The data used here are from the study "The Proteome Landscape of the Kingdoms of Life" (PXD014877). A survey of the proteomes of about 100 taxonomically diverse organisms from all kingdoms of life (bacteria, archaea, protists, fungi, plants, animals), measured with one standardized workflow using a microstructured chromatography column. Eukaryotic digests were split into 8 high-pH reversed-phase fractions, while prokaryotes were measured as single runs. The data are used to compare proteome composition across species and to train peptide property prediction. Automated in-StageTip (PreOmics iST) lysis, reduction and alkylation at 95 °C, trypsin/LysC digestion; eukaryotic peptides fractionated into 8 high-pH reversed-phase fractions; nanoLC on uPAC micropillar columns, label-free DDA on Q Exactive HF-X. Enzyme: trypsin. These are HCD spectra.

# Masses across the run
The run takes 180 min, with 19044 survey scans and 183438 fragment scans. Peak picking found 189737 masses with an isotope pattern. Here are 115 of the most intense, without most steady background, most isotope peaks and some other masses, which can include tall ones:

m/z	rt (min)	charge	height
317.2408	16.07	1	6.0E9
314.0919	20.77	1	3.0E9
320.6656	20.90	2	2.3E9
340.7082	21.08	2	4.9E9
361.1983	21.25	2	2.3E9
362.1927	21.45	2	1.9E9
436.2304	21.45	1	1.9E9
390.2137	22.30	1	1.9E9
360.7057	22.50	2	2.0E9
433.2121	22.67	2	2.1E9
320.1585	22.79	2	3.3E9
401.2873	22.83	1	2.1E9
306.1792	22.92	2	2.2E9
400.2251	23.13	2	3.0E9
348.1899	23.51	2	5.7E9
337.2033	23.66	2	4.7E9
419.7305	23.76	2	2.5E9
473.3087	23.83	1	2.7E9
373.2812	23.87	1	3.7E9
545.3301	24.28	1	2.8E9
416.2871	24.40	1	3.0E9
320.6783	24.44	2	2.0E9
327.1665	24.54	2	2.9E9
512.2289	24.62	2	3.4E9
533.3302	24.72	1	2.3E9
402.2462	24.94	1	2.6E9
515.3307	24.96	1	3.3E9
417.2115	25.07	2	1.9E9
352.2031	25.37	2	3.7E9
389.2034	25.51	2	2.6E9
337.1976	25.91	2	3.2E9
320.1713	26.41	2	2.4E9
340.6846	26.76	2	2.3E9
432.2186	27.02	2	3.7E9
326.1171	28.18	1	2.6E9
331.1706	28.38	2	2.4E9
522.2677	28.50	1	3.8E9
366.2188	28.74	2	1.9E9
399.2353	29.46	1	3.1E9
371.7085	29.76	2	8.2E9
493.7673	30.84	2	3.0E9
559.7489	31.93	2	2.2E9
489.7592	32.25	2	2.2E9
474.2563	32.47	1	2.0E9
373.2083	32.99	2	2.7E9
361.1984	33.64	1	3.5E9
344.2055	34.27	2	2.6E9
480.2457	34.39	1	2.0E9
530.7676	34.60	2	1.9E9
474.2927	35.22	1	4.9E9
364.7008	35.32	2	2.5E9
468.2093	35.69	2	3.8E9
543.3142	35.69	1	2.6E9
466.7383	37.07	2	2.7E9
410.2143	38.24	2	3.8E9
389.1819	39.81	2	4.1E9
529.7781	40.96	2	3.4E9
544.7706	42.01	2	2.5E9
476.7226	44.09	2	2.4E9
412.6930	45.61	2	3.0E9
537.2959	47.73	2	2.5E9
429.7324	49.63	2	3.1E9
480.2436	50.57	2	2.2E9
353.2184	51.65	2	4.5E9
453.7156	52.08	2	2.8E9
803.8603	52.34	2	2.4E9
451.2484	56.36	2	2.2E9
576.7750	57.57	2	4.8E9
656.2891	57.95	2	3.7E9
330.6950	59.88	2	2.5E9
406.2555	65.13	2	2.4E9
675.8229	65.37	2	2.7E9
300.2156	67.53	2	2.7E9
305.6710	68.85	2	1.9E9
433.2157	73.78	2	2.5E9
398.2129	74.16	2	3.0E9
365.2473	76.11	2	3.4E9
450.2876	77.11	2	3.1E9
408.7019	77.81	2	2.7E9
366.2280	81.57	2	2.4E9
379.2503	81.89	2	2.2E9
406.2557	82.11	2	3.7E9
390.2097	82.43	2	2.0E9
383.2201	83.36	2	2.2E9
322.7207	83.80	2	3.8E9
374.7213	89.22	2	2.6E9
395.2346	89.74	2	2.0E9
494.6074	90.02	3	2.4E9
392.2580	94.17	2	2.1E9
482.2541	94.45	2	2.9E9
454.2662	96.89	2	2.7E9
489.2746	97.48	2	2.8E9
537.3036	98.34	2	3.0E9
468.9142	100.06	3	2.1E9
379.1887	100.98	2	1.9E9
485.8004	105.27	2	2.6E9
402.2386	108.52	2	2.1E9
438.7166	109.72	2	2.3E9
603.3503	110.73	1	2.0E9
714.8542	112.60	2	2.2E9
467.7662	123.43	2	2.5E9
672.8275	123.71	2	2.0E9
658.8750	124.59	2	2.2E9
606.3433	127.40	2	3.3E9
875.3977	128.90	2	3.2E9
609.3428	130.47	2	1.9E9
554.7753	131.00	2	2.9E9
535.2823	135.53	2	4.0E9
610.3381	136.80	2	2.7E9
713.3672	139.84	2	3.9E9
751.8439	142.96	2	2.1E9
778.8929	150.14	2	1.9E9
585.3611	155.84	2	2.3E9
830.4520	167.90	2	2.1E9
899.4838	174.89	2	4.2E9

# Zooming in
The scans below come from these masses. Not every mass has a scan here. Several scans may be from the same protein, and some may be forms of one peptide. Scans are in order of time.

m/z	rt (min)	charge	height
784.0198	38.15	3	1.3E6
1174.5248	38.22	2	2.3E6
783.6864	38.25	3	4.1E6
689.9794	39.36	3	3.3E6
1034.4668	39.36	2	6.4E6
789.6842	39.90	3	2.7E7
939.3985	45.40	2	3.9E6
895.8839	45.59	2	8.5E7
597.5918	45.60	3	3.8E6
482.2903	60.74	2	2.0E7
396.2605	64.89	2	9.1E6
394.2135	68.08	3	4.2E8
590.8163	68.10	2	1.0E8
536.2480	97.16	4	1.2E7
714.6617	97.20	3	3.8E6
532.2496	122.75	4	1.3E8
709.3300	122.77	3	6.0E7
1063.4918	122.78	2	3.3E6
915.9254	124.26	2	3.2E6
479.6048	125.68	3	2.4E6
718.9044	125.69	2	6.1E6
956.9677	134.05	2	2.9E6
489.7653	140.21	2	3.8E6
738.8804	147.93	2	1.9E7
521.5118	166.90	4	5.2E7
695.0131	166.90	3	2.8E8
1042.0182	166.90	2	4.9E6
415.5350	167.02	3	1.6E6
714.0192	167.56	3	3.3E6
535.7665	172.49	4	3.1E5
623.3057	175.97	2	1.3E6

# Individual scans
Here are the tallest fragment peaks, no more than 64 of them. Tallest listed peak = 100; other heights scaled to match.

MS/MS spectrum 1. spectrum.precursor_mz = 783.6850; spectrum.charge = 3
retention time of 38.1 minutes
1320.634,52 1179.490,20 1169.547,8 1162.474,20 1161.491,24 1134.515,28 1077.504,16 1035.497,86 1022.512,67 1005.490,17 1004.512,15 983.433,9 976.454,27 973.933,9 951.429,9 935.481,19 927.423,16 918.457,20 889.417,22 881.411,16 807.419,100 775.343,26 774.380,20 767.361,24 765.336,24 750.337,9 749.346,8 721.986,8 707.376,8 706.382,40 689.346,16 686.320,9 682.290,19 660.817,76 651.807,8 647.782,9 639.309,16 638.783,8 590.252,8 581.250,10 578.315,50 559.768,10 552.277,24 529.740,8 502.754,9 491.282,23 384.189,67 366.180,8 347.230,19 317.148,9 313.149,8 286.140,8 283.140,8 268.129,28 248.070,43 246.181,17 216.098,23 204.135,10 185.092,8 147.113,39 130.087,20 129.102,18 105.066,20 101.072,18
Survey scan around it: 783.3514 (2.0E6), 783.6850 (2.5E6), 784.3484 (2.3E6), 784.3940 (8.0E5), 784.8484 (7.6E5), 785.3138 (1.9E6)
Possible peptides: unidentified

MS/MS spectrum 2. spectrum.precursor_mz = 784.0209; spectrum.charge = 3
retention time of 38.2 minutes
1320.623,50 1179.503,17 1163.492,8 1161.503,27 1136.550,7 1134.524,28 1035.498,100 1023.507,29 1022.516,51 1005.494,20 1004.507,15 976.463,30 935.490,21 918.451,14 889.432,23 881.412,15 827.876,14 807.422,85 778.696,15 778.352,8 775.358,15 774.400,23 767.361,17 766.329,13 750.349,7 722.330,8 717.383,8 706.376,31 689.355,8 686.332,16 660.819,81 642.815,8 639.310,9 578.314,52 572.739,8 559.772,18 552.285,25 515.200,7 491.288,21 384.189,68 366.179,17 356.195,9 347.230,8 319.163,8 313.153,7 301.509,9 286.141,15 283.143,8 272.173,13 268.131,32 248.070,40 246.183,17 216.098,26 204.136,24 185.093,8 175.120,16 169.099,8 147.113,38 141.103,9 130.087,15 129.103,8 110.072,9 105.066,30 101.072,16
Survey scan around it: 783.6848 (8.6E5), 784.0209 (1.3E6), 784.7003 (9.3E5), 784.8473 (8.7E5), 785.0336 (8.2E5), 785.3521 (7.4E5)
Possible peptides: {"APNTPASGANGDGSMSQTQSGSTVK": 0.99}
From: Protease 1 (P15636, Achromobacter lyticus), a common contaminant
Assignments: 807.42 = y8, 384.19 = b4, 578.31 = y6, 1022.52 = y10, 147.11 = y1, 706.38 = y7, 216.10 = int NT, 552.29 = b6, 491.29 = y5, 935.49 = y9, 1005.49 = y10-NH3, 366.18 = b4-H2O, 767.36 = b9, 246.18 = y2, 1179.50 = b14-H2O, 101.07 = Imm-Q, 130.09 = y1-NH3, 881.41 = b10, 1004.51 = y10-H2O, 827.88 = y17++, 918.45 = y9-NH3, 356.20 = a4, 639.31 = b7, 141.10 = a2, 689.36 = y7-NH3, 778.35 = parent-NH3+++, 347.23 = y3, 129.10 = y1-H2O, 169.10 = b2, 283.14 = b3, 313.15 = int PNT, 750.35 = b9-NH3

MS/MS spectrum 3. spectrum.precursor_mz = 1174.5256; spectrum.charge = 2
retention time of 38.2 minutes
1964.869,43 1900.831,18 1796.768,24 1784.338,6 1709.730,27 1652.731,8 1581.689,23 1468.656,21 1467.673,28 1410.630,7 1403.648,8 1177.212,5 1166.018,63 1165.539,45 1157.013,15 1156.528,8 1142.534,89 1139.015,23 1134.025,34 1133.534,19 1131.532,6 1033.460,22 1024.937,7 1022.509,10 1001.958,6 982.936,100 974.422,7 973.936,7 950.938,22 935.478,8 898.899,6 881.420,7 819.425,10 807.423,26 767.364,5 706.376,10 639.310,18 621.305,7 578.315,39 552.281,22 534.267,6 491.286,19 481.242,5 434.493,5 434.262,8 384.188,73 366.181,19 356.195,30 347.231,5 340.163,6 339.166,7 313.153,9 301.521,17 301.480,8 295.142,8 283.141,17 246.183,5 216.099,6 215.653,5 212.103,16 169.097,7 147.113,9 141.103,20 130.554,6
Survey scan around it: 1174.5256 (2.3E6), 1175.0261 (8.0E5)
Relative to scan 2, the neutral mass is about 2.00 Da lighter. The peaks in common include scan 2's y2, y3, y5, y6, y7, y8, y9 and y10.
Possible peptides: {"APNTPASGANGD[Dehydrated]GSM[Oxidation]SQTQSGSTVK": 0.55, "APNTPASGANGDGS[Dehydrated]M[Oxidation]SQTQSGSTVK": 0.30}
Same sequence; the site is what is uncertain.
From: Protease 1 (P15636, Achromobacter lyticus), a common contaminant
Assignments for the first candidate: 982.94 = y21++, 1142.53 = parent-CH4SO++, 384.19 = b4, 1166.02 = parent-NH3++, 1165.54 = parent-H2O++, 1964.87 = y21, 578.32 = y6, 356.20 = a4, 1709.73 = y18, 807.42 = y8, 1796.77 = y19, 1139.02 = y24++, 1581.69 = y16, 552.28 = b6, 1033.46 = y22++, 950.94 = y21-CH4SO++, 141.10 = a2, 491.29 = y5, 366.18 = b4-H2O, 639.31 = b7, 283.14 = b3, 212.10 = int PN, 1022.51 = y10, 706.38 = y7, 313.15 = int PNT, 147.11 = y1, 295.14 = int PNT-H2O, 1652.73 = y17, 935.48 = y9, 434.26 = y4, 1403.65 = y15-CH4SO, 169.10 = b2, 973.94 = y21-H2O++, 621.31 = b7-H2O, 974.42 = y21-NH3++, 881.42 = b10, 1410.63 = y14, 1024.94 = y22-NH3++, 898.90 = y19++, 216.10 = int NT, 534.27 = b6-H2O, 347.23 = y3, 767.36 = b9, 246.18 = y2, 481.24 = b5

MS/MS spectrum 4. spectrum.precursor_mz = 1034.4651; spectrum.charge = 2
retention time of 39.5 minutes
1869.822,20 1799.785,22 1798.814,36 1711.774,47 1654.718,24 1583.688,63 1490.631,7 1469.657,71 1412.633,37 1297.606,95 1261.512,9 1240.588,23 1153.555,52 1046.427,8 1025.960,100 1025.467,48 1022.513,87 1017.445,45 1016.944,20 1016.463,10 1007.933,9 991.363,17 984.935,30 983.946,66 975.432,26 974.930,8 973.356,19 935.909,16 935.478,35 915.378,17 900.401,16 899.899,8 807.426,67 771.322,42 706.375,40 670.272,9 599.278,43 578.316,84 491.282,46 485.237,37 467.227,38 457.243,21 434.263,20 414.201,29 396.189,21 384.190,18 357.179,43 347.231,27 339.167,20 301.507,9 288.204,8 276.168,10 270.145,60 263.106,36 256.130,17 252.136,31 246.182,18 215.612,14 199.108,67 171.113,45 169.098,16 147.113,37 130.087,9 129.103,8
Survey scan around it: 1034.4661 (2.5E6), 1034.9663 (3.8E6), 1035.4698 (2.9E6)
Against scan 2, this peptide measures about 282.13 Da lighter. Shared peaks include scan 2's y2, y3, y5, y6, y7, y8, y9 and y10. Moved by the same mass: scan 2's b7 to 357.18 (b4 here), b9 to 485.24 (b6 here), b10 to 599.28 (b7 here).
Possible peptides: {"TPASGANGDGSMSQTQSGSTVK": 0.99}
From: Protease 1 (P15636, Achromobacter lyticus), a common contaminant
Assignments: 1025.96 = parent-NH3++, 1297.61 = y13, 1022.51 = y10, 578.32 = y6, 1469.66 = y15, 807.43 = y8, 199.11 = b2, 983.95 = y21++, 1583.69 = y16, 270.15 = b3, 1153.56 = y11, 1025.47 = parent-H2O++, 1711.77 = y18, 491.28 = y5, 171.11 = a2, 599.28 = b7, 357.18 = b4, 771.32 = b9, 706.38 = y7, 467.23 = b6-H2O, 147.11 = y1, 485.24 = b6, 1412.63 = y14, 1798.81 = y19, 935.48 = y9, 252.14 = b3-H2O, 414.20 = b5, 347.23 = y3, 975.43 = y21-NH3++, 1654.72 = y17, 1240.59 = y12, 457.24 = a6, 396.19 = b5-H2O, 434.26 = y4, 339.17 = b4-H2O, 1869.82 = y20, 246.18 = y2, 384.19 = int PASGA, 915.38 = b11, 256.13 = int PAS, 900.40 = y19++ M+1, 169.10 = int PA, 1261.51 = b14, 130.09 = y1-NH3, 899.90 = y19++, 129.10 = y1-H2O, 1046.43 = b12, 974.93 = y21-H2O++, 1490.63 = b16

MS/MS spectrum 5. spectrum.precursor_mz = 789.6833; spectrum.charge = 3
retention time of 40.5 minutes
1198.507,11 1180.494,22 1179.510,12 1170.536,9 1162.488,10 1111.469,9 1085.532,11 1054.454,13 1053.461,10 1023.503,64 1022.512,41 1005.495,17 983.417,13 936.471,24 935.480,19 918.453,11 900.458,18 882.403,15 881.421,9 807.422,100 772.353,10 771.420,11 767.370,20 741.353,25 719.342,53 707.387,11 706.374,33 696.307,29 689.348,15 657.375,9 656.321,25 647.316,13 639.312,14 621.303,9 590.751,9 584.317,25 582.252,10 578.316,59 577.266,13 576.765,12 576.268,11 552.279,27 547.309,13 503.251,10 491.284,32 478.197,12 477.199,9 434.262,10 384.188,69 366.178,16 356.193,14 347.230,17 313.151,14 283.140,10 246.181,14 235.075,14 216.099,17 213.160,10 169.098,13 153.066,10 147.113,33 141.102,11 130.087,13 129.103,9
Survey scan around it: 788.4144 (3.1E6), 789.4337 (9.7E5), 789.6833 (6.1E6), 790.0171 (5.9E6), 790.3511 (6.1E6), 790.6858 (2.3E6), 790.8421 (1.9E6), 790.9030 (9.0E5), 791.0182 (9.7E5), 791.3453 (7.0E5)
Compared with scan 2, this peptide measures about 16.99 Da heavier. Shared peaks include scan 2's y2, y3, y5, y6, y7, y8, y9 and y10.
Possible peptides: {"APNTPASGAN[Deamidated]GDGSM[Oxidation]SQTQSGSTVK": 0.75, "APNTPASGANGDGSM[Oxidation]SQ[Deamidated]TQSGSTVK": 0.20}
Same sequence; the site is what is uncertain.
From: Protease 1 (P15636, Achromobacter lyticus), a common contaminant
Assignments for the first candidate: 807.42 = y8, 384.19 = b4, 578.32 = y6, 1022.51 = y10, 147.11 = y1, 706.37 = y7, 491.28 = y5, 552.28 = b6, 1180.49 = b14-H2O, 767.37 = b9, 935.48 = y9, 347.23 = y3, 216.10 = int NT, 1005.50 = y10-NH3, 366.18 = b4-H2O, 689.35 = y7-NH3, 882.40 = b10, 246.18 = y2, 639.31 = b7, 235.08 = int SM[Oxidation], 356.19 = a4, 313.15 = int PNT, 1054.45 = b12, 169.10 = b2, 577.27 = y11-NH3++ M+1, 130.09 = y1-NH3, 576.77 = y11-NH3++, 1198.51 = b14, 918.45 = y9-NH3, 576.27 = y11-H2O++, 141.10 = a2, 503.25 = y10-NH3++, 434.26 = y4, 283.14 = b3, 621.30 = b7-H2O, 129.10 = y1-H2O, 1111.47 = b13

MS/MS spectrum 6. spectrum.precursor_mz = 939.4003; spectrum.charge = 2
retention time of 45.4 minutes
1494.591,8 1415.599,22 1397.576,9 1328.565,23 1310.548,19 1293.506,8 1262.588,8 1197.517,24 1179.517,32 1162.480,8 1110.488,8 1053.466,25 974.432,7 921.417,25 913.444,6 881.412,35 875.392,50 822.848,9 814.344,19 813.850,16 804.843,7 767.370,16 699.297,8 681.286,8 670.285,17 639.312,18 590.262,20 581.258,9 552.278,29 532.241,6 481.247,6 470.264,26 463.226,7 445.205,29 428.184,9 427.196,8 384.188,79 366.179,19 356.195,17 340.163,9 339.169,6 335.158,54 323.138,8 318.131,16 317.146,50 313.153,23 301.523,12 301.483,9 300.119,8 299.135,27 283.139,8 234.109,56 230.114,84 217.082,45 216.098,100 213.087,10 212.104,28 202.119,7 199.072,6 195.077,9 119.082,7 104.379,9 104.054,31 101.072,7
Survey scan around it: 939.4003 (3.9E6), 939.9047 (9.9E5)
Against scan 2, the neutral mass is about 472.25 Da lighter. The peaks in common include scan 2's b3, b4, b6, b7, b9 and b10. Shifted by that mass: scan 2's y8 to 335.16 (y3 here).
Possible peptides: {"APNTPASGANGDGSMSQTQS": 0.99}
From: Protease 1 (P15636, Achromobacter lyticus), a common contaminant
Assignments: 216.10 = y2-H2O, 230.11 = int QT, 384.19 = b4, 234.11 = y2, 335.16 = y3, 317.15 = y3-H2O, 217.08 = y2-NH3, 881.41 = b10, 1179.52 = b14-H2O, 104.05 = Imm-M, 552.28 = b6, 445.21 = y4-H2O, 212.10 = int PN, 921.42 = b11-NH3, 1053.47 = b12, 1197.52 = b14, 1328.57 = b15, 313.15 = int PNT, 1415.60 = b16, 1310.55 = b15-H2O, 366.18 = b4-H2O, 639.31 = b7, 356.20 = a4, 767.37 = b9, 318.13 = y3-NH3, 1397.58 = y15, 1110.49 = b13, 283.14 = b3, 1494.59 = y16, 681.29 = y6, 463.23 = b5-H2O, 202.12 = int QT-CO, 101.07 = Imm-Q, 481.25 = b5, 532.24 = y5-H2O

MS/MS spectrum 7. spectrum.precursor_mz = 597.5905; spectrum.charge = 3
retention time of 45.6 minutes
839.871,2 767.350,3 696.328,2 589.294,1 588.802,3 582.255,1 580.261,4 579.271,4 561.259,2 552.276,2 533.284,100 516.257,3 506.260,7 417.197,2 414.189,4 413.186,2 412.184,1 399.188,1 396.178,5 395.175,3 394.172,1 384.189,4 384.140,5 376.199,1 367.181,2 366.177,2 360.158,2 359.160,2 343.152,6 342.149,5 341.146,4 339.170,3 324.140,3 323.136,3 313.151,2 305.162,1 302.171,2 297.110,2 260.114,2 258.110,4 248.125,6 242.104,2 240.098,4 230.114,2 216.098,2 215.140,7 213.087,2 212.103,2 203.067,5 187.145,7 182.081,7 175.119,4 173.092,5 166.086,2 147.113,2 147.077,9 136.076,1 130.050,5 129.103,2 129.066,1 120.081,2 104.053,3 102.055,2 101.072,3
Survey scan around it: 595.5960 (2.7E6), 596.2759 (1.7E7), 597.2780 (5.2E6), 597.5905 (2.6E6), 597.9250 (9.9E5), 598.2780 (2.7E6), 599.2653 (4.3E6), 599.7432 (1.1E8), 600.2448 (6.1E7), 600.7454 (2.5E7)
Against scan 6, this peptide measures about 87.04 Da lighter. Shared peaks include that scan's b4 and b6. Shifted by that mass: scan 6's y2 to 147.08 (y1 here), y3 to 248.13 (y2 here).
Possible peptides: {"APNTPASGANGDGSMSQTQ": 0.90}
From: Protease 1 (P15636, Achromobacter lyticus), a common contaminant
Assignments: 147.08 = y1, 248.13 = y2, 130.05 = y1-NH3, 384.19 = b4, 101.07 = Imm-Q, 104.05 = Imm-M, 230.11 = y2-H2O, 366.18 = b4-H2O, 696.33 = b8, 552.28 = b6, 359.16 = y3-NH3, 129.07 = y1-H2O

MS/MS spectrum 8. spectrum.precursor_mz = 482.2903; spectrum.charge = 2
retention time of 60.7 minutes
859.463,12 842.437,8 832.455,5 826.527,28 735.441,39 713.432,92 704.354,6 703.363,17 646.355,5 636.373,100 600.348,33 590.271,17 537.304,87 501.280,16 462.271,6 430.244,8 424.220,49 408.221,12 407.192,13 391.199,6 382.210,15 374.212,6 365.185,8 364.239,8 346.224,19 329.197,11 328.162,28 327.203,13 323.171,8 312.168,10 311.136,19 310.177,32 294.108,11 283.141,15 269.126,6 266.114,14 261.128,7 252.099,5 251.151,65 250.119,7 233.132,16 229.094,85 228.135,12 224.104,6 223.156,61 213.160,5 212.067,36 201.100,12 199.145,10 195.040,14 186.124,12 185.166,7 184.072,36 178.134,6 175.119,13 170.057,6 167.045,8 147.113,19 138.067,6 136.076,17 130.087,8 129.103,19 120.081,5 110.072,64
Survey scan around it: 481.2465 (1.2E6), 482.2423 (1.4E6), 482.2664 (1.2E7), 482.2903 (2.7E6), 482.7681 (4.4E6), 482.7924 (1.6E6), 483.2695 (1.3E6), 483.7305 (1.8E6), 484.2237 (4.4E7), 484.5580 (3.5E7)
Possible peptides: {"HLLVATPGR": 0.98}
From: RNA helicase (DDX3X, A0A8V0XGV3) (or a close relative)
Assignments: 713.43 = y7, 251.15 = b2, 110.07 = Imm-H, 223.16 = a2, 600.35 = y6, 826.53 = y8, 346.22 = b3-H2O, 501.28 = y5, 175.12 = y1, 329.20 = y3, 312.17 = y3-NH3, 430.24 = y4, 364.24 = b3

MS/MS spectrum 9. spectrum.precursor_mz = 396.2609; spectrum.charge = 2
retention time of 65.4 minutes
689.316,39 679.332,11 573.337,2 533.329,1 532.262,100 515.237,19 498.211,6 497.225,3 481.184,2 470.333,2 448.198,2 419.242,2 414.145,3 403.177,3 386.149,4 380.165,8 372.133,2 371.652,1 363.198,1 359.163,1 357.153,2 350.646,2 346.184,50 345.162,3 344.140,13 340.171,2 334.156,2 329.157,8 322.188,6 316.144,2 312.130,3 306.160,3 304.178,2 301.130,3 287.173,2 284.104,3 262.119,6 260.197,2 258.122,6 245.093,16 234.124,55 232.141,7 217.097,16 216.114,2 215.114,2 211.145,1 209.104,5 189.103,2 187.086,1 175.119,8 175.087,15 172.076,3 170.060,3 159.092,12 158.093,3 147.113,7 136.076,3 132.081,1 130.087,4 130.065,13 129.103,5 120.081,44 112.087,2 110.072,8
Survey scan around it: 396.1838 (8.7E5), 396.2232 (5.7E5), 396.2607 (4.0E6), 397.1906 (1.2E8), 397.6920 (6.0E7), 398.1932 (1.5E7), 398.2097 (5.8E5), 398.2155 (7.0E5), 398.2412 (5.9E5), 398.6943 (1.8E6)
Possible peptides: {"HAIPIIK": 0.55}
From: RNA helicase (DDX3X, A0A8V0XGV3) (or a close relative), if the peptide is right
Assignments: 110.07 = Imm-H, 147.11 = y1, 322.19 = b3, 209.10 = b2, 129.10 = y1-H2O, 130.09 = y1-NH3, 304.18 = b3-H2O, 260.20 = y2, 419.24 = b4, 470.33 = y4

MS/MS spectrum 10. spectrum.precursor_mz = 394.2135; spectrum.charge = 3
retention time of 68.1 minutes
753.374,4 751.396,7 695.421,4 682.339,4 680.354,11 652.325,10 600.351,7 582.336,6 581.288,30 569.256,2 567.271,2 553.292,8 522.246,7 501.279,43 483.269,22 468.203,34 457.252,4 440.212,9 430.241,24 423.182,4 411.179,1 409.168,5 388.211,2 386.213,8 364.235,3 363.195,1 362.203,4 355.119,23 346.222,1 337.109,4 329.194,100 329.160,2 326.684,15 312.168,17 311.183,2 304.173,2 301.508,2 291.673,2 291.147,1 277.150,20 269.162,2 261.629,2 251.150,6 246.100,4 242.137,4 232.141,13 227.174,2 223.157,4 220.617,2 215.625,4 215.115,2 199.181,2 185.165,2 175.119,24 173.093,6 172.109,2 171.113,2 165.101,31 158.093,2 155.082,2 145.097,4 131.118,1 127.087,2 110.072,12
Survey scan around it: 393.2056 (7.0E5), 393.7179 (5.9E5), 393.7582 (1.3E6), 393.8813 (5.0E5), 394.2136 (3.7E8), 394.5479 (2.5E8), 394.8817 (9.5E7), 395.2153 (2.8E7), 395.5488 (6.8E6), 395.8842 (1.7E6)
Relative to scan 8, the neutral mass is about 217.05 Da heavier. Recurring here: scan 8's y1, y3, y4, y5 and y6. Moved by the same mass: scan 8's b2 to 468.20 (b4 here), b3 to 581.29 (b5 here).
Possible peptides: {"GC[Carbamidomethyl]HLLVATPGR": 0.98}
From: RNA helicase (DDX3X, A0A8V0XGV3) (or a close relative)
Assignments: 329.19 = y3, 501.28 = y5, 468.20 = b4, 165.10 = y3++, 581.29 = b5, 175.12 = y1, 430.24 = y4, 355.12 = b3, 483.27 = y5-H2O, 312.17 = y3-NH3, 232.14 = y2, 110.07 = Imm-H, 680.35 = b6, 440.21 = a4, 553.29 = a5, 751.40 = b7, 600.35 = y6, 251.15 = int HL, 582.34 = y6-H2O, 173.09 = int AT, 695.42 = y7-H2O, 215.63 = y4++, 145.10 = int AT-CO, 337.11 = b3-H2O, 223.16 = int HL-CO, 242.14 = y5-H2O++, 364.24 = int HLL, 388.21 = parent-H2O+++, 215.12 = y2-NH3, 158.09 = y1-NH3, 155.08 = int PG, 199.18 = int LL-CO, 171.11 = int VA, 291.67 = y6-H2O++, 127.09 = int PG-CO, 311.18 = y3-H2O, 227.17 = int LL, 291.15 = b5++, 411.18 = int C[Carbamidomethyl]HL

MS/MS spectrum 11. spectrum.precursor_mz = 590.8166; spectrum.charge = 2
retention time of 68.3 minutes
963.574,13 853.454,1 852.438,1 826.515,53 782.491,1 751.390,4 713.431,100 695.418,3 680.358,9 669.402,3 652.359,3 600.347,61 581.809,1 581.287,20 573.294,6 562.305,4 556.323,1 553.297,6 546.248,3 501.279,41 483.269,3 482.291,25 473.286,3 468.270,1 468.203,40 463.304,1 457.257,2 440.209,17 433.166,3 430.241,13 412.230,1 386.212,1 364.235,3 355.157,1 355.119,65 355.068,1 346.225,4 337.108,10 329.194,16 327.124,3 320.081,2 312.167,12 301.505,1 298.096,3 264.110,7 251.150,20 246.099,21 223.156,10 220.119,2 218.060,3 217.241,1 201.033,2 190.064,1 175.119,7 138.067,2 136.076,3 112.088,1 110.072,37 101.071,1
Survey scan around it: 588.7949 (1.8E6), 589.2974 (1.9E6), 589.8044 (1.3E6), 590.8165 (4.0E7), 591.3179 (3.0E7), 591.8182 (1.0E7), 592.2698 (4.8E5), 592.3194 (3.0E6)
The same neutral mass as scan 10, at another charge and at about the same time. Recurring here: scan 10's b5, b6, b7, y1, y3, y4, y5 and y6.
Possible peptides: {"GC[Carbamidomethyl]HLLVATPGR": 0.98}
From: RNA helicase (DDX3X, A0A8V0XGV3) (or a close relative)
Assignments: 713.43 = y7, 355.12 = b3, 600.35 = y6, 826.52 = y8, 501.28 = y5, 468.20 = b4, 110.07 = Imm-H, 482.29 = y9++, 581.29 = b5, 251.15 = int HL, 440.21 = a4, 329.19 = y3, 430.24 = y4, 963.57 = y9, 312.17 = y3-NH3, 337.11 = b3-H2O, 223.16 = int HL-CO, 680.36 = b6, 175.12 = y1, 553.30 = y10-H2O++, 751.39 = b7, 562.31 = y10++, 364.24 = int HLL, 473.29 = y9-H2O++, 327.12 = a3, 483.27 = y5-H2O, 298.10 = int C[Carbamidomethyl]H, 695.42 = y7-H2O, 652.36 = a6, 218.06 = b2, 852.44 = b8, 581.81 = parent-H2O++, 190.06 = a2, 463.30 = int HLLV, 412.23 = y4-H2O, 112.09 = Imm-R-NH3

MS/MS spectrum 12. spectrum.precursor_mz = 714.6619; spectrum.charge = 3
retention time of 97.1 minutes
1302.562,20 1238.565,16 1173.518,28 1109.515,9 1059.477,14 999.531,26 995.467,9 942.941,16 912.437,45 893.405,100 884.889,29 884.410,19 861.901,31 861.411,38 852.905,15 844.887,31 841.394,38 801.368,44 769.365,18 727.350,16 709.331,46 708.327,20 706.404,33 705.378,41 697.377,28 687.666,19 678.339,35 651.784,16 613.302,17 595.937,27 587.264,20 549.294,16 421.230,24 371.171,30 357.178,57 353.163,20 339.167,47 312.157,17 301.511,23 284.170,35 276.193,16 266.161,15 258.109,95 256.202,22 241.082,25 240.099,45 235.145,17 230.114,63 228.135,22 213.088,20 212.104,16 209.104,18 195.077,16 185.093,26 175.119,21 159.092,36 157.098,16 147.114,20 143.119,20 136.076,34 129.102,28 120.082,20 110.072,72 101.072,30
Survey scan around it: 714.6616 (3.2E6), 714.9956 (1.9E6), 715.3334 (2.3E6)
Possible peptides: {"QEVPSWLENM[Oxidation]AYEQHHK": 0.99}
From: RNA helicase (DDX3X, A0A8V0XGV3)
Assignments: 893.41 = y14++, 258.11 = b2, 110.07 = Imm-H, 230.11 = a2, 357.18 = b3, 339.17 = b3-H2O, 709.33 = b6-H2O, 240.10 = b2-H2O, 912.44 = y7, 801.37 = y12++, 861.41 = y14-CH4SO++, 841.39 = y6, 159.09 = Imm-W, 284.17 = y2, 678.34 = y5, 136.08 = Imm-Y, 844.89 = y13++, 371.17 = int PSW, 101.07 = a1, 884.89 = y14-NH3++, 1173.52 = y9, 129.10 = y1-H2O, 185.09 = int PS, 241.08 = b2-NH3, 421.23 = y3, 353.16 = int PSW-H2O, 708.33 = y11++, 587.26 = y9++, 1302.56 = y10, 147.11 = y1, 884.41 = y14-H2O++, 769.37 = y12-CH4SO++, 613.30 = int PSWLE, 942.94 = y15++, 651.78 = y10++, 549.29 = y4, 1238.57 = y10-CH4SO, 157.10 = int PS-CO, 727.35 = b6, 266.16 = y2-H2O, 1059.48 = y8, 1109.52 = y9-CH4SO

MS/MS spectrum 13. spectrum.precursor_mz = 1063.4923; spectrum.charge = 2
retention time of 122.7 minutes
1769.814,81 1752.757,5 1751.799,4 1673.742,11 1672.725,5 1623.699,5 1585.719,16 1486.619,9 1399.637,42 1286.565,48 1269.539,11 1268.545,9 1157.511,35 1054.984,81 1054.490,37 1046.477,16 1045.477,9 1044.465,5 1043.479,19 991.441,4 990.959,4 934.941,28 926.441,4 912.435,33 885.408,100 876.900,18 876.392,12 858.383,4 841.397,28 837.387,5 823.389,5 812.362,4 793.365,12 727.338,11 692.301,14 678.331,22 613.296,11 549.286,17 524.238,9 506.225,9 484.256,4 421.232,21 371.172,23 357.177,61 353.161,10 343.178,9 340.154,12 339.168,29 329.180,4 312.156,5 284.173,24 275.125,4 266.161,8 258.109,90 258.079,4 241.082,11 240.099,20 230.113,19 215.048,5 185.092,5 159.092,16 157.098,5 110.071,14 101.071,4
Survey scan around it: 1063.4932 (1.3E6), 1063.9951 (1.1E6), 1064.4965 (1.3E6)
Relative to scan 12, this peptide measures about 15.99 Da lighter. The peaks in common include that scan's b3, b6, y2, y3, y4, y5, y6 and y7. Shifted by that mass, divided by the ion's charge: scan 12's y8 to 1043.48, y9 to 1157.51, y10 to 1286.57, y12++ to 793.37, y14++ to 885.41.
Possible peptides: {"QEVPSWLENMAYEQHHK": 0.99}
From: RNA helicase (DDX3X, A0A8V0XGV3)
Assignments: 885.41 = y14++, 258.11 = b2, 1054.98 = parent-NH3++, 1769.81 = y14, 357.18 = b3, 1286.57 = y10, 1399.64 = y11, 1054.49 = parent-H2O++, 1157.51 = y9, 912.44 = y7, 339.17 = b3-H2O, 934.94 = y15++, 841.40 = y6, 284.17 = y2, 371.17 = int PSW, 678.33 = y5, 421.23 = y3, 240.10 = b2-H2O, 230.11 = a2, 1043.48 = y8, 876.90 = y14-NH3++, 549.29 = y4, 1585.72 = y12, 159.09 = Imm-W, 110.07 = Imm-H, 340.15 = b3-NH3, 793.37 = y12++, 876.39 = y14-H2O++, 241.08 = b2-NH3, 613.30 = int PSWLE, 1269.54 = y10-NH3, 727.34 = b6, 353.16 = int PSW-H2O, 1268.55 = b11-NH3, 524.24 = b5-NH3, 266.16 = y2-H2O, 185.09 = int PS, 1752.76 = y14-NH3, 157.10 = int PS-CO, 823.39 = b7-NH3, 926.44 = y15-NH3++, 101.07 = a1, 484.26 = int PSWL, 329.18 = a3, 990.96 = y16-NH3++, 275.13 = int HH, 1751.80 = y14-H2O

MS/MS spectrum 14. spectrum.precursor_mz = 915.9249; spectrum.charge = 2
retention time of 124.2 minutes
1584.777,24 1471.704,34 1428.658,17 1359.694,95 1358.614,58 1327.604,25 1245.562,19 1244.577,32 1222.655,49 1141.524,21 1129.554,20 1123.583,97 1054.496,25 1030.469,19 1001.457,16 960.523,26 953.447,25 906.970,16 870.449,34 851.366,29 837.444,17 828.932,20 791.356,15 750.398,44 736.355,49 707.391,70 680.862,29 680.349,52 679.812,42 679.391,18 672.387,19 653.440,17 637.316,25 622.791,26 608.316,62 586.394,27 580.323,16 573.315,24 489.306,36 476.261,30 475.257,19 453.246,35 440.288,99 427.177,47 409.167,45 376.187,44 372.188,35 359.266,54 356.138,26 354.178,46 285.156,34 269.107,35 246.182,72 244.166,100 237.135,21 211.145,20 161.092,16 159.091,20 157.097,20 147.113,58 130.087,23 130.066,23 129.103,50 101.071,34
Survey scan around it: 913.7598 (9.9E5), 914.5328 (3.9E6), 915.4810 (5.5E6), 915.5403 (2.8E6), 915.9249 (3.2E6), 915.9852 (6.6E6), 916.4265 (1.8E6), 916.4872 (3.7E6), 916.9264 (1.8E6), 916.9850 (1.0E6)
Possible peptides: {"SDQYGRVFTSWTGGGAAA": 0.90}
From: Protease 1 (P15636, Achromobacter lyticus), a common contaminant
Assignments: 101.07 = Imm-Q, 953.45 = b8, 1327.60 = b11, 1054.50 = b9, 1141.52 = b10, 159.09 = Imm-W, 1428.66 = b12, 161.09 = y2, 791.36 = b15-H2O++

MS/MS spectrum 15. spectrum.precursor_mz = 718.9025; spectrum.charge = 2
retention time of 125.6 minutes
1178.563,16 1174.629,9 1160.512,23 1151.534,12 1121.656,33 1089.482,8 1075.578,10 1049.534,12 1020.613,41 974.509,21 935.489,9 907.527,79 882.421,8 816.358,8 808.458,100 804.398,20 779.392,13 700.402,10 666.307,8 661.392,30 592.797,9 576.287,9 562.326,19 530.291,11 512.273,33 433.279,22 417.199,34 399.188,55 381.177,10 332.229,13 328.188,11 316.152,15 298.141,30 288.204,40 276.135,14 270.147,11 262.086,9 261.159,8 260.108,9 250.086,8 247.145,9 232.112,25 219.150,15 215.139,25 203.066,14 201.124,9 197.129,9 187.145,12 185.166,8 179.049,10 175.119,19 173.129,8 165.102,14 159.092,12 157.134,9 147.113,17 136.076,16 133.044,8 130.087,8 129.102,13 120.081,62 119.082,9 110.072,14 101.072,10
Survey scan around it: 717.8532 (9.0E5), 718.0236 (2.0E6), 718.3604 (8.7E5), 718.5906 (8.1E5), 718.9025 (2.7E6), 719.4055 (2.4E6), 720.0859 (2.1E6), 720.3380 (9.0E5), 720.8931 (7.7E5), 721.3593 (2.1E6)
Possible peptides: {"DSLTLVFVETK[Carbamidomethyl]K": 0.90}
From: RNA helicase (DDX3X, A0A8V0XGV3) (or a close relative)
Assignments: 808.46 = y6, 907.53 = y7, 120.08 = Imm-F, 399.19 = b4-H2O, 1020.61 = y8, 417.20 = b4, 1121.66 = y9, 512.27 = b5-H2O, 298.14 = b3-H2O, 661.39 = y5, 215.14 = int LT, 433.28 = y3, 562.33 = y4, 147.11 = y1, 316.15 = b3, 219.15 = int VF-CO, 203.07 = b2, 129.10 = y1-H2O, 332.23 = y2, 187.15 = int LT-CO, 530.29 = b5, 197.13 = int LT-H2O, 201.12 = int SL, 247.15 = int VF, 130.09 = y1-NH3, 173.13 = int SL-CO

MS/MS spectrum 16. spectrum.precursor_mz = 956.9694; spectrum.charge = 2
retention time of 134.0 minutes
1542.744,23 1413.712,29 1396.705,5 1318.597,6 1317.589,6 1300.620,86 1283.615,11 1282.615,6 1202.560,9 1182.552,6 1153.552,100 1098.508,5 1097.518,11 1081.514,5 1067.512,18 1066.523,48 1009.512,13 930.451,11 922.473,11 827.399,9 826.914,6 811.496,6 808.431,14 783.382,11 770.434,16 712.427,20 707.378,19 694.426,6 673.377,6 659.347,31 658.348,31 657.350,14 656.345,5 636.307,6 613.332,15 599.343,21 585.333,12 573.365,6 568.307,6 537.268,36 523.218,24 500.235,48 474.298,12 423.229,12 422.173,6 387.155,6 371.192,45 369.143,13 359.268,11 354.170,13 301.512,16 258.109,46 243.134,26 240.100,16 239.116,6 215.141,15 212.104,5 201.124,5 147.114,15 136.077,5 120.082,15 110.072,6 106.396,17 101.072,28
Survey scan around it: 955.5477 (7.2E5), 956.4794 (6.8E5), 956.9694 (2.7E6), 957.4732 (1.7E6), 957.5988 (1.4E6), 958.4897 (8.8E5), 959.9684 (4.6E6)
Possible peptides: {"LEQELFSGSNTGINFEK": 0.99}
From: RNA helicase (DDX3X, A0A8V0XGV3)
Assignments: 1153.55 = y11, 1300.62 = y12, 1066.52 = y10, 500.24 = b4, 258.11 = int EQ, 371.19 = b3, 537.27 = y4, 1413.71 = y13, 101.07 = Imm-Q, 243.13 = b2, 1542.74 = y14, 707.38 = y6, 240.10 = int EQ-H2O, 120.08 = Imm-F, 147.11 = y1, 613.33 = b5, 215.14 = a2, 808.43 = y7, 354.17 = b3-NH3, 1009.51 = y9, 369.14 = int EQE-H2O, 423.23 = y3, 1283.62 = y12-NH3, 922.47 = y8, 827.40 = y15-NH3++, 387.16 = int EQE, 826.91 = y15-H2O++, 1282.62 = y12-H2O, 1396.71 = y13-NH3

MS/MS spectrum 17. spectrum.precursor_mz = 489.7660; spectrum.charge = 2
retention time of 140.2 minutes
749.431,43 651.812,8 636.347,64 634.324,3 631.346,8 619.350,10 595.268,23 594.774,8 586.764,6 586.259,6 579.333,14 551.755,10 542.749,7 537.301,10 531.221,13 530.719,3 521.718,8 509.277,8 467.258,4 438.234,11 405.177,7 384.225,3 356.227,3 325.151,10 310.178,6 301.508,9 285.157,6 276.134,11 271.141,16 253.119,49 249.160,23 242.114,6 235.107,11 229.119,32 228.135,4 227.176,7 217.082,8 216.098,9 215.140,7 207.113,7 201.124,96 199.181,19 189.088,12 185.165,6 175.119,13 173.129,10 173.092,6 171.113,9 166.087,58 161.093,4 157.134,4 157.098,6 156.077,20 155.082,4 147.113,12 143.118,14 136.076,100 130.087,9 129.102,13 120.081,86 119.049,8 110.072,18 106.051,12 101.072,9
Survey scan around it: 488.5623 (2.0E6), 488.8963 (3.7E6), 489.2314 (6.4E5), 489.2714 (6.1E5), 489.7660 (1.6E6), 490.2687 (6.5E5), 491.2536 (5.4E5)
Possible peptides: {"VGNLGLATSF": 0.99}
From: RNA helicase (DDX3X, A0A8V0XGV3) (or a close relative)
Assignments: 120.08 = Imm-F, 166.09 = y1, 253.12 = y2, 271.14 = b3, 129.10 = a2, 235.11 = y2-H2O, 537.30 = b6-NH3, 157.10 = b2, 285.16 = int GNL, 384.23 = b4, 356.23 = a4

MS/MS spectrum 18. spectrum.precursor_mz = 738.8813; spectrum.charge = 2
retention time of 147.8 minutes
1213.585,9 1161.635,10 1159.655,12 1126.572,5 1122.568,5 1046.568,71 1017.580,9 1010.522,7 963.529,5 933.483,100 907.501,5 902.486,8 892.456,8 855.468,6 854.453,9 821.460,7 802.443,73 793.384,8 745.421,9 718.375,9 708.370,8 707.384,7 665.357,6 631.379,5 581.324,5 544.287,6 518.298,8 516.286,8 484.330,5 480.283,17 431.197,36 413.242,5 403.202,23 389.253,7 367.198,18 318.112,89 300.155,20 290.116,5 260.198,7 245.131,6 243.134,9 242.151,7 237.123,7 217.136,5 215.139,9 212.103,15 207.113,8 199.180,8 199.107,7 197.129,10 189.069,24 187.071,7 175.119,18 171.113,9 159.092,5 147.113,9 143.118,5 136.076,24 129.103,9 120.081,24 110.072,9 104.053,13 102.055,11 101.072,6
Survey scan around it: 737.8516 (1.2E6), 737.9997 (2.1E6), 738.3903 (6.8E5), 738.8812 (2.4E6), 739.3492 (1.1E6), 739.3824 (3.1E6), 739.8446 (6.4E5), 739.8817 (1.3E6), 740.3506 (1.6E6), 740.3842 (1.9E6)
Possible peptides: {"MGEIIMGNIELTR": 0.99}
From: RNA helicase (DDX3X, A0A8V0XGV3) (or a close relative)
Assignments: 933.48 = y8, 318.11 = b3, 802.44 = y7, 1046.57 = y9, 431.20 = b4, 189.07 = b2, 403.20 = a4, 300.16 = int GEI, 175.12 = y1, 104.05 = Imm-M, 1159.66 = y10, 102.06 = Imm-E, 197.13 = int LT-H2O, 745.42 = y6, 215.14 = int LT, 243.13 = int EI, 518.30 = y4, 516.29 = a5, 187.07 = int GE, 389.25 = y3, 544.29 = b5, 245.13 = int IM, 290.12 = a3, 631.38 = y5, 413.24 = int GEII, 217.14 = int IM-CO

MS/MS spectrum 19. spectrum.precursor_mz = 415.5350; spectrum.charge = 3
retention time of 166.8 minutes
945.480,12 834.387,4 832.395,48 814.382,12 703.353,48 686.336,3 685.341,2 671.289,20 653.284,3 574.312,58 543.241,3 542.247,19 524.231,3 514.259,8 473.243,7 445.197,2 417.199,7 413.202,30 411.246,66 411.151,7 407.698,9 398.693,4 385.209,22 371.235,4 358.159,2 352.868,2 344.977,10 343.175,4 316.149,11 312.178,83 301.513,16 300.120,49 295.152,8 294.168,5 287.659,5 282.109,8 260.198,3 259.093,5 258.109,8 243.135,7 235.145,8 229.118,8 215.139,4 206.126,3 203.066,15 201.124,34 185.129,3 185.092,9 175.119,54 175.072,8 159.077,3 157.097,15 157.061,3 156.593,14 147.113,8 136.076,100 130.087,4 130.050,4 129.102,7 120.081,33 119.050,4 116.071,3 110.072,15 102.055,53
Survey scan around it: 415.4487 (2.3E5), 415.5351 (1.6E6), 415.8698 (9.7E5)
Possible peptides: {"PSDIEEYVHR": 0.99}
From: RNA helicase (DDX3X, A0A8V0XGV3) (or a close relative)
Assignments: 136.08 = Imm-Y, 312.18 = y2, 411.25 = y3, 574.31 = y4, 175.12 = y1, 102.06 = Imm-E, 300.12 = b3, 832.40 = y6, 703.35 = y5, 201.12 = int DI-CO, 413.20 = b4, 385.21 = a4, 671.29 = b6, 542.25 = b5, 203.07 = int SD, 157.10 = a2, 110.07 = Imm-H, 156.59 = y2++, 814.38 = y6-H2O, 945.48 = y7, 316.15 = int SDI, 407.70 = y6-H2O++, 185.09 = b2, 295.15 = y2-NH3, 229.12 = int DI, 175.07 = int SD-CO, 282.11 = b3-H2O, 473.24 = y7++, 243.14 = int IE, 259.09 = int EE, 294.17 = y2-H2O, 287.66 = y4++, 215.14 = int IE-CO, 343.18 = y5-H2O++, 653.28 = b6-H2O, 206.13 = y3++, 524.23 = b5-H2O, 358.16 = int DIE, 685.34 = y5-H2O

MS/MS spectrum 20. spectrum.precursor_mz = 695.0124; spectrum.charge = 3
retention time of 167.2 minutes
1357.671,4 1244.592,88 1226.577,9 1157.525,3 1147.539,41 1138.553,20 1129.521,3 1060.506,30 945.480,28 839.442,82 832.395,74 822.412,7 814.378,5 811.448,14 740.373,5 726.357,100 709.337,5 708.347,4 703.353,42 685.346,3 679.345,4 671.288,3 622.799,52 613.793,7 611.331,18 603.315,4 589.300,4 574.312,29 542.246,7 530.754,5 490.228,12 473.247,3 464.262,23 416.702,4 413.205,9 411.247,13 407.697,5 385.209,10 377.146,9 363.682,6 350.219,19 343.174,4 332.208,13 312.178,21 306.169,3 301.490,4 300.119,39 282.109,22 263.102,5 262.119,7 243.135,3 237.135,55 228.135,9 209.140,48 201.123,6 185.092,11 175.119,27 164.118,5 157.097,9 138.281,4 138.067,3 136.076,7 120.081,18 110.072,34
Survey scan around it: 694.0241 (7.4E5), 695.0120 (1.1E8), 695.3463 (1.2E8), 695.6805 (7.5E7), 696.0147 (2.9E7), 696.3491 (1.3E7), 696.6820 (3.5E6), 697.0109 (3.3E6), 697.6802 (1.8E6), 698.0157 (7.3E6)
Relative to scan 19, this peptide measures about 838.43 Da heavier. Shared peaks include scan 19's y1, y2, y3, y4, y5, y6, y7 and y7++. Moved by the same mass: scan 19's b3 to 1138.55 (b10 here).
Possible peptides: {"HVINFDLPSDIEEYVHR": 0.99}
From: RNA helicase (DDX3X, A0A8V0XGV3) (or a close relative)
Assignments: 726.36 = b6, 1244.59 = y10, 839.44 = b7, 832.40 = y6, 237.14 = b2, 622.80 = y10++, 209.14 = a2, 703.35 = y5, 1147.54 = y9, 300.12 = int PSD, 110.07 = Imm-H, 1060.51 = y8, 574.31 = y4, 945.48 = y7, 175.12 = y1, 464.26 = b4, 282.11 = int PSD-H2O, 312.18 = y2, 1138.55 = b10, 350.22 = b3, 611.33 = b5, 120.08 = Imm-F, 811.45 = a7, 332.21 = b3-H2O, 411.25 = y3, 490.23 = int INFD, 185.09 = int PS, 228.14 = int IN, 413.21 = int DLPS, 377.15 = int NFD, 1226.58 = y10-H2O, 157.10 = int PS-CO, 542.25 = int PSDIE, 613.79 = y10-H2O++, 822.41 = b7-NH3, 136.08 = Imm-Y, 262.12 = int NF, 363.68 = b6++, 407.70 = y6-H2O++, 709.34 = b6-NH3, 814.38 = y6-H2O, 263.10 = int FD, 530.75 = y8++, 343.17 = y5-H2O++, 679.35 = y11++, 416.70 = y6++, 708.35 = b6-H2O, 1357.67 = y11, 306.17 = b5++, 473.25 = y7++, 243.14 = int IE, 1129.52 = y9-H2O, 685.35 = y5-H2O, 671.29 = int PSDIEE

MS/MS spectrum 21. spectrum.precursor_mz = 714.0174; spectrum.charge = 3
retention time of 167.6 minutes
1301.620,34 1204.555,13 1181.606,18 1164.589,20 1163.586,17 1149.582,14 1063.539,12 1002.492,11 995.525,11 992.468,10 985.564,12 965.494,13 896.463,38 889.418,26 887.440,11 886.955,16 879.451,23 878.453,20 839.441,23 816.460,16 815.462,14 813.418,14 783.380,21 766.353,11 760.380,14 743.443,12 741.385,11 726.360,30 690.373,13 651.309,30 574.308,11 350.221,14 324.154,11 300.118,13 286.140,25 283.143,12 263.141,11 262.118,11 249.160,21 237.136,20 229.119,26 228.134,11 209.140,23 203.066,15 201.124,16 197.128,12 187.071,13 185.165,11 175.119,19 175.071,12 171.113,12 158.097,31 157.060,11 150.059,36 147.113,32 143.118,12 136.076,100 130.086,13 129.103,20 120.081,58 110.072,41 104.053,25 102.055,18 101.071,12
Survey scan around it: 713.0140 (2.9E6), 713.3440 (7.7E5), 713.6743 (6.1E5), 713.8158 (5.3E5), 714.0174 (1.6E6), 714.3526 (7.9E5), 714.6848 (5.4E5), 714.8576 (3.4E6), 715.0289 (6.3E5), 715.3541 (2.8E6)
Compared with scan 20, the neutral mass is about 57.02 Da heavier. Recurring here: scan 20's b2, b3, b6, b7, y1 and y4. Moved by the same mass: that scan's y5 to 760.38, y6 to 889.42, y7 to 1002.49, y9 to 1204.56, y10 to 1301.62.
Possible peptides: {"HVINFDLPSDIEE[Carbamidomethyl]YVHR": 0.75, "HVINFDLPSDIEEYVH[Carbamidomethyl]R": 0.10}
Same sequence; the site is what is uncertain.
From: RNA helicase (DDX3X, A0A8V0XGV3) (or a close relative)
Assignments for the first candidate: 136.08 = Imm-Y, 120.08 = Imm-F, 110.07 = Imm-H, 1301.62 = y10, 651.31 = y10++, 726.36 = b6, 889.42 = y6, 839.44 = b7, 209.14 = a2, 237.14 = b2, 175.12 = y1, 102.06 = Imm-E, 350.22 = b3, 760.38 = y5, 300.12 = int PSD, 1204.56 = y9, 1002.49 = y7, 574.31 = y4

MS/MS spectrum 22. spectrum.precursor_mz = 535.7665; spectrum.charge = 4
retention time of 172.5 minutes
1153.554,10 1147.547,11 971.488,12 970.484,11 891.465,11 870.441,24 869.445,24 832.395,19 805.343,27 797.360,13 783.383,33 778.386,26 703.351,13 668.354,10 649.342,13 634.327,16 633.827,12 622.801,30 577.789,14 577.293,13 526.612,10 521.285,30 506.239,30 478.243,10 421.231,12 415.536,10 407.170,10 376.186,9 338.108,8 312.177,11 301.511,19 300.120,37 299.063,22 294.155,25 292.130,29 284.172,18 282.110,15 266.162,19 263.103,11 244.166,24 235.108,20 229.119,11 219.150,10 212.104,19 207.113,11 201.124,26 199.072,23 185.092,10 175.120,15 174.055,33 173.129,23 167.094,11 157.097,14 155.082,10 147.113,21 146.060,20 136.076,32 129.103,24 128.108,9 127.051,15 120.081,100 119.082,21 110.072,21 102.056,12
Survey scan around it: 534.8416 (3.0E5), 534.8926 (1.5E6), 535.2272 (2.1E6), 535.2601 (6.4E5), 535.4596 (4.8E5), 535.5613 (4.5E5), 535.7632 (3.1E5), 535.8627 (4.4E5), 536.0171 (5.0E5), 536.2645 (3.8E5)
Relative to scan 20, the neutral mass is about 57.02 Da heavier. Recurring here: that scan's y1, y2, y5, y6, y9 and y10++. Moved by the same mass: that scan's b2 to 294.16, b4 to 521.29, b5 to 668.35, b6 to 783.38.
Possible peptides: {"H[Carbamidomethyl]VINFDLPSDIEEYVHR": 0.55, "[Carbamidomethyl]-HVINFDLPSDIEEYVHR": 0.15}
Same sequence; the site is what is uncertain.
From: RNA helicase (DDX3X, A0A8V0XGV3) (or a close relative), if the peptide is right
Assignments for the first candidate: 120.08 = Imm-F, 300.12 = int PSD, 783.38 = b6, 136.08 = Imm-Y, 622.80 = y10++, 521.29 = b4, 294.16 = b2, 110.07 = Imm-H, 832.40 = y6, 266.16 = a2, 175.12 = y1, 282.11 = int PSD-H2O, 703.35 = y5, 102.06 = Imm-E, 1147.55 = y9, 312.18 = y2, 167.09 = a1, 668.35 = b5, 415.54 = y10+++, 376.19 = int FDL

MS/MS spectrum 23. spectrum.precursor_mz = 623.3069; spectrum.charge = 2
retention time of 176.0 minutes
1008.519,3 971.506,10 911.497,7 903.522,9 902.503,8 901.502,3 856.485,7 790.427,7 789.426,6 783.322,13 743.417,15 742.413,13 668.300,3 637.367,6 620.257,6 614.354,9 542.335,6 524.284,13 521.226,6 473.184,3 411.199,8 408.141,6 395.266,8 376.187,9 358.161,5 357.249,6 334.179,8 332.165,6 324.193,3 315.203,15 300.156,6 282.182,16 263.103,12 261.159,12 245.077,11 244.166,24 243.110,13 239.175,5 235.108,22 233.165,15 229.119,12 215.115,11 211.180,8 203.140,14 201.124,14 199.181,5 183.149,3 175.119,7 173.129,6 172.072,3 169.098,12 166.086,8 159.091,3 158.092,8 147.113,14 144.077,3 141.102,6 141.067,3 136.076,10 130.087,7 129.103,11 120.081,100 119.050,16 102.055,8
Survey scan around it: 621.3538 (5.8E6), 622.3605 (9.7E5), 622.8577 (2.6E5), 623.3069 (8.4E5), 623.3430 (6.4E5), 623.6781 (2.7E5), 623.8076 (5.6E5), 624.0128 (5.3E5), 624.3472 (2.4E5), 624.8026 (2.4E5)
Possible peptides: {"DFLDEYIFLA": 0.65}
From: RNA helicase (DDX3X, A0A8V0XGV3) (or a close relative), if the peptide is right
Assignments: 120.08 = Imm-F, 235.11 = a2, 203.14 = y2, 783.32 = b6, 263.10 = b2, 136.08 = Imm-Y, 376.19 = b3, 102.06 = Imm-E, 521.23 = int LDEY, 408.14 = int DEY, 620.26 = b5, 358.16 = int LDE

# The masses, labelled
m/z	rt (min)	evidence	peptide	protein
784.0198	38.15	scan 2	APNTPASGANGDGSMSQTQSGSTVK	Protease 1 (P15636) of Achromobacter lyticus, a contaminant
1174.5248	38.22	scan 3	APNTPASGANGD[Dehydrated]GSM[Oxidation]SQTQSGSTVK (site uncertain)	Protease 1 (P15636) of Achromobacter lyticus, a contaminant
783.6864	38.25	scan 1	unknown	-
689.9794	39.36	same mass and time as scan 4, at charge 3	TPASGANGDGSMSQTQSGSTVK	Protease 1 (P15636) of Achromobacter lyticus, a contaminant
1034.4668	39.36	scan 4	TPASGANGDGSMSQTQSGSTVK	Protease 1 (P15636) of Achromobacter lyticus, a contaminant
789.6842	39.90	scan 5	APNTPASGAN[Deamidated]GDGSM[Oxidation]SQTQSGSTVK (site uncertain)	Protease 1 (P15636) of Achromobacter lyticus, a contaminant
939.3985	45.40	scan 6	APNTPASGANGDGSMSQTQS	Protease 1 (P15636) of Achromobacter lyticus, a contaminant
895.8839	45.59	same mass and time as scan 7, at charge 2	APNTPASGANGDGSMSQTQ	Protease 1 (P15636) of Achromobacter lyticus, a contaminant
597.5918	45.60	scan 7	APNTPASGANGDGSMSQTQ	Protease 1 (P15636) of Achromobacter lyticus, a contaminant
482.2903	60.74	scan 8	HLLVATPGR	DDX3X (or a close relative)
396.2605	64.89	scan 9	HAIPIIK (uncertain)	DDX3X (or a close relative), if the peptide is right
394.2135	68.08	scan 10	GC[Carbamidomethyl]HLLVATPGR	DDX3X (or a close relative)
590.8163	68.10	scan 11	GC[Carbamidomethyl]HLLVATPGR	DDX3X (or a close relative)
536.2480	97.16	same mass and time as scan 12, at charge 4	QEVPSWLENM[Oxidation]AYEQHHK	DDX3X
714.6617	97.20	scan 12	QEVPSWLENM[Oxidation]AYEQHHK	DDX3X
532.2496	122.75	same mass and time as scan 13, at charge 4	QEVPSWLENMAYEQHHK	DDX3X
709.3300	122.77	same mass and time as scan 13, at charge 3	QEVPSWLENMAYEQHHK	DDX3X
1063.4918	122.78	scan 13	QEVPSWLENMAYEQHHK	DDX3X
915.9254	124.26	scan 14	SDQYGRVFTSWTGGGAAA	Protease 1 (P15636) of Achromobacter lyticus, a contaminant
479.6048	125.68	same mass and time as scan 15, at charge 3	DSLTLVFVETK[Carbamidomethyl]K	DDX3X (or a close relative)
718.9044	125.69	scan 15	DSLTLVFVETK[Carbamidomethyl]K	DDX3X (or a close relative)
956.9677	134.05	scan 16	LEQELFSGSNTGINFEK	DDX3X
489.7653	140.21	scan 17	VGNLGLATSF	DDX3X (or a close relative)
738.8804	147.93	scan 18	MGEIIMGNIELTR	DDX3X (or a close relative)
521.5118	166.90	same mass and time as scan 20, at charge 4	HVINFDLPSDIEEYVHR	DDX3X (or a close relative)
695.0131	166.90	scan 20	HVINFDLPSDIEEYVHR	DDX3X (or a close relative)
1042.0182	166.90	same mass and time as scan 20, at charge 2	HVINFDLPSDIEEYVHR	DDX3X (or a close relative)
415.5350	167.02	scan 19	PSDIEEYVHR	DDX3X (or a close relative)
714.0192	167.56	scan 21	HVINFDLPSDIEE[Carbamidomethyl]YVHR (site uncertain)	DDX3X (or a close relative)
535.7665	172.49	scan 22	H[Carbamidomethyl]VINFDLPSDIEEYVHR (uncertain)	DDX3X (or a close relative), if the peptide is right
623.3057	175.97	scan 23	DFLDEYIFLA (uncertain)	DDX3X (or a close relative), if the peptide is right

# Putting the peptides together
- Scans 2, 3, 4, 5, 6, 7 and 14: 5 peptides of Protease 1 (P15636, Achromobacter lyticus), a common contaminant. These scans cover residues 287-311 and 429-446 of its 653 residues.
- Scans 8, 10, 11, 12, 13, 15, 16, 17, 18, 19, 20 and 21: 9 peptides of RNA helicase (DDX3X, A0A8V0XGV3). These scans cover residues 138-154, 179-191, 308-318, 433-444, 504-520, 527-536 and 557-573 of its 652 residues. 7 of the peptides could also come from a close relative. Scans 9, 22 and 23 may belong here too.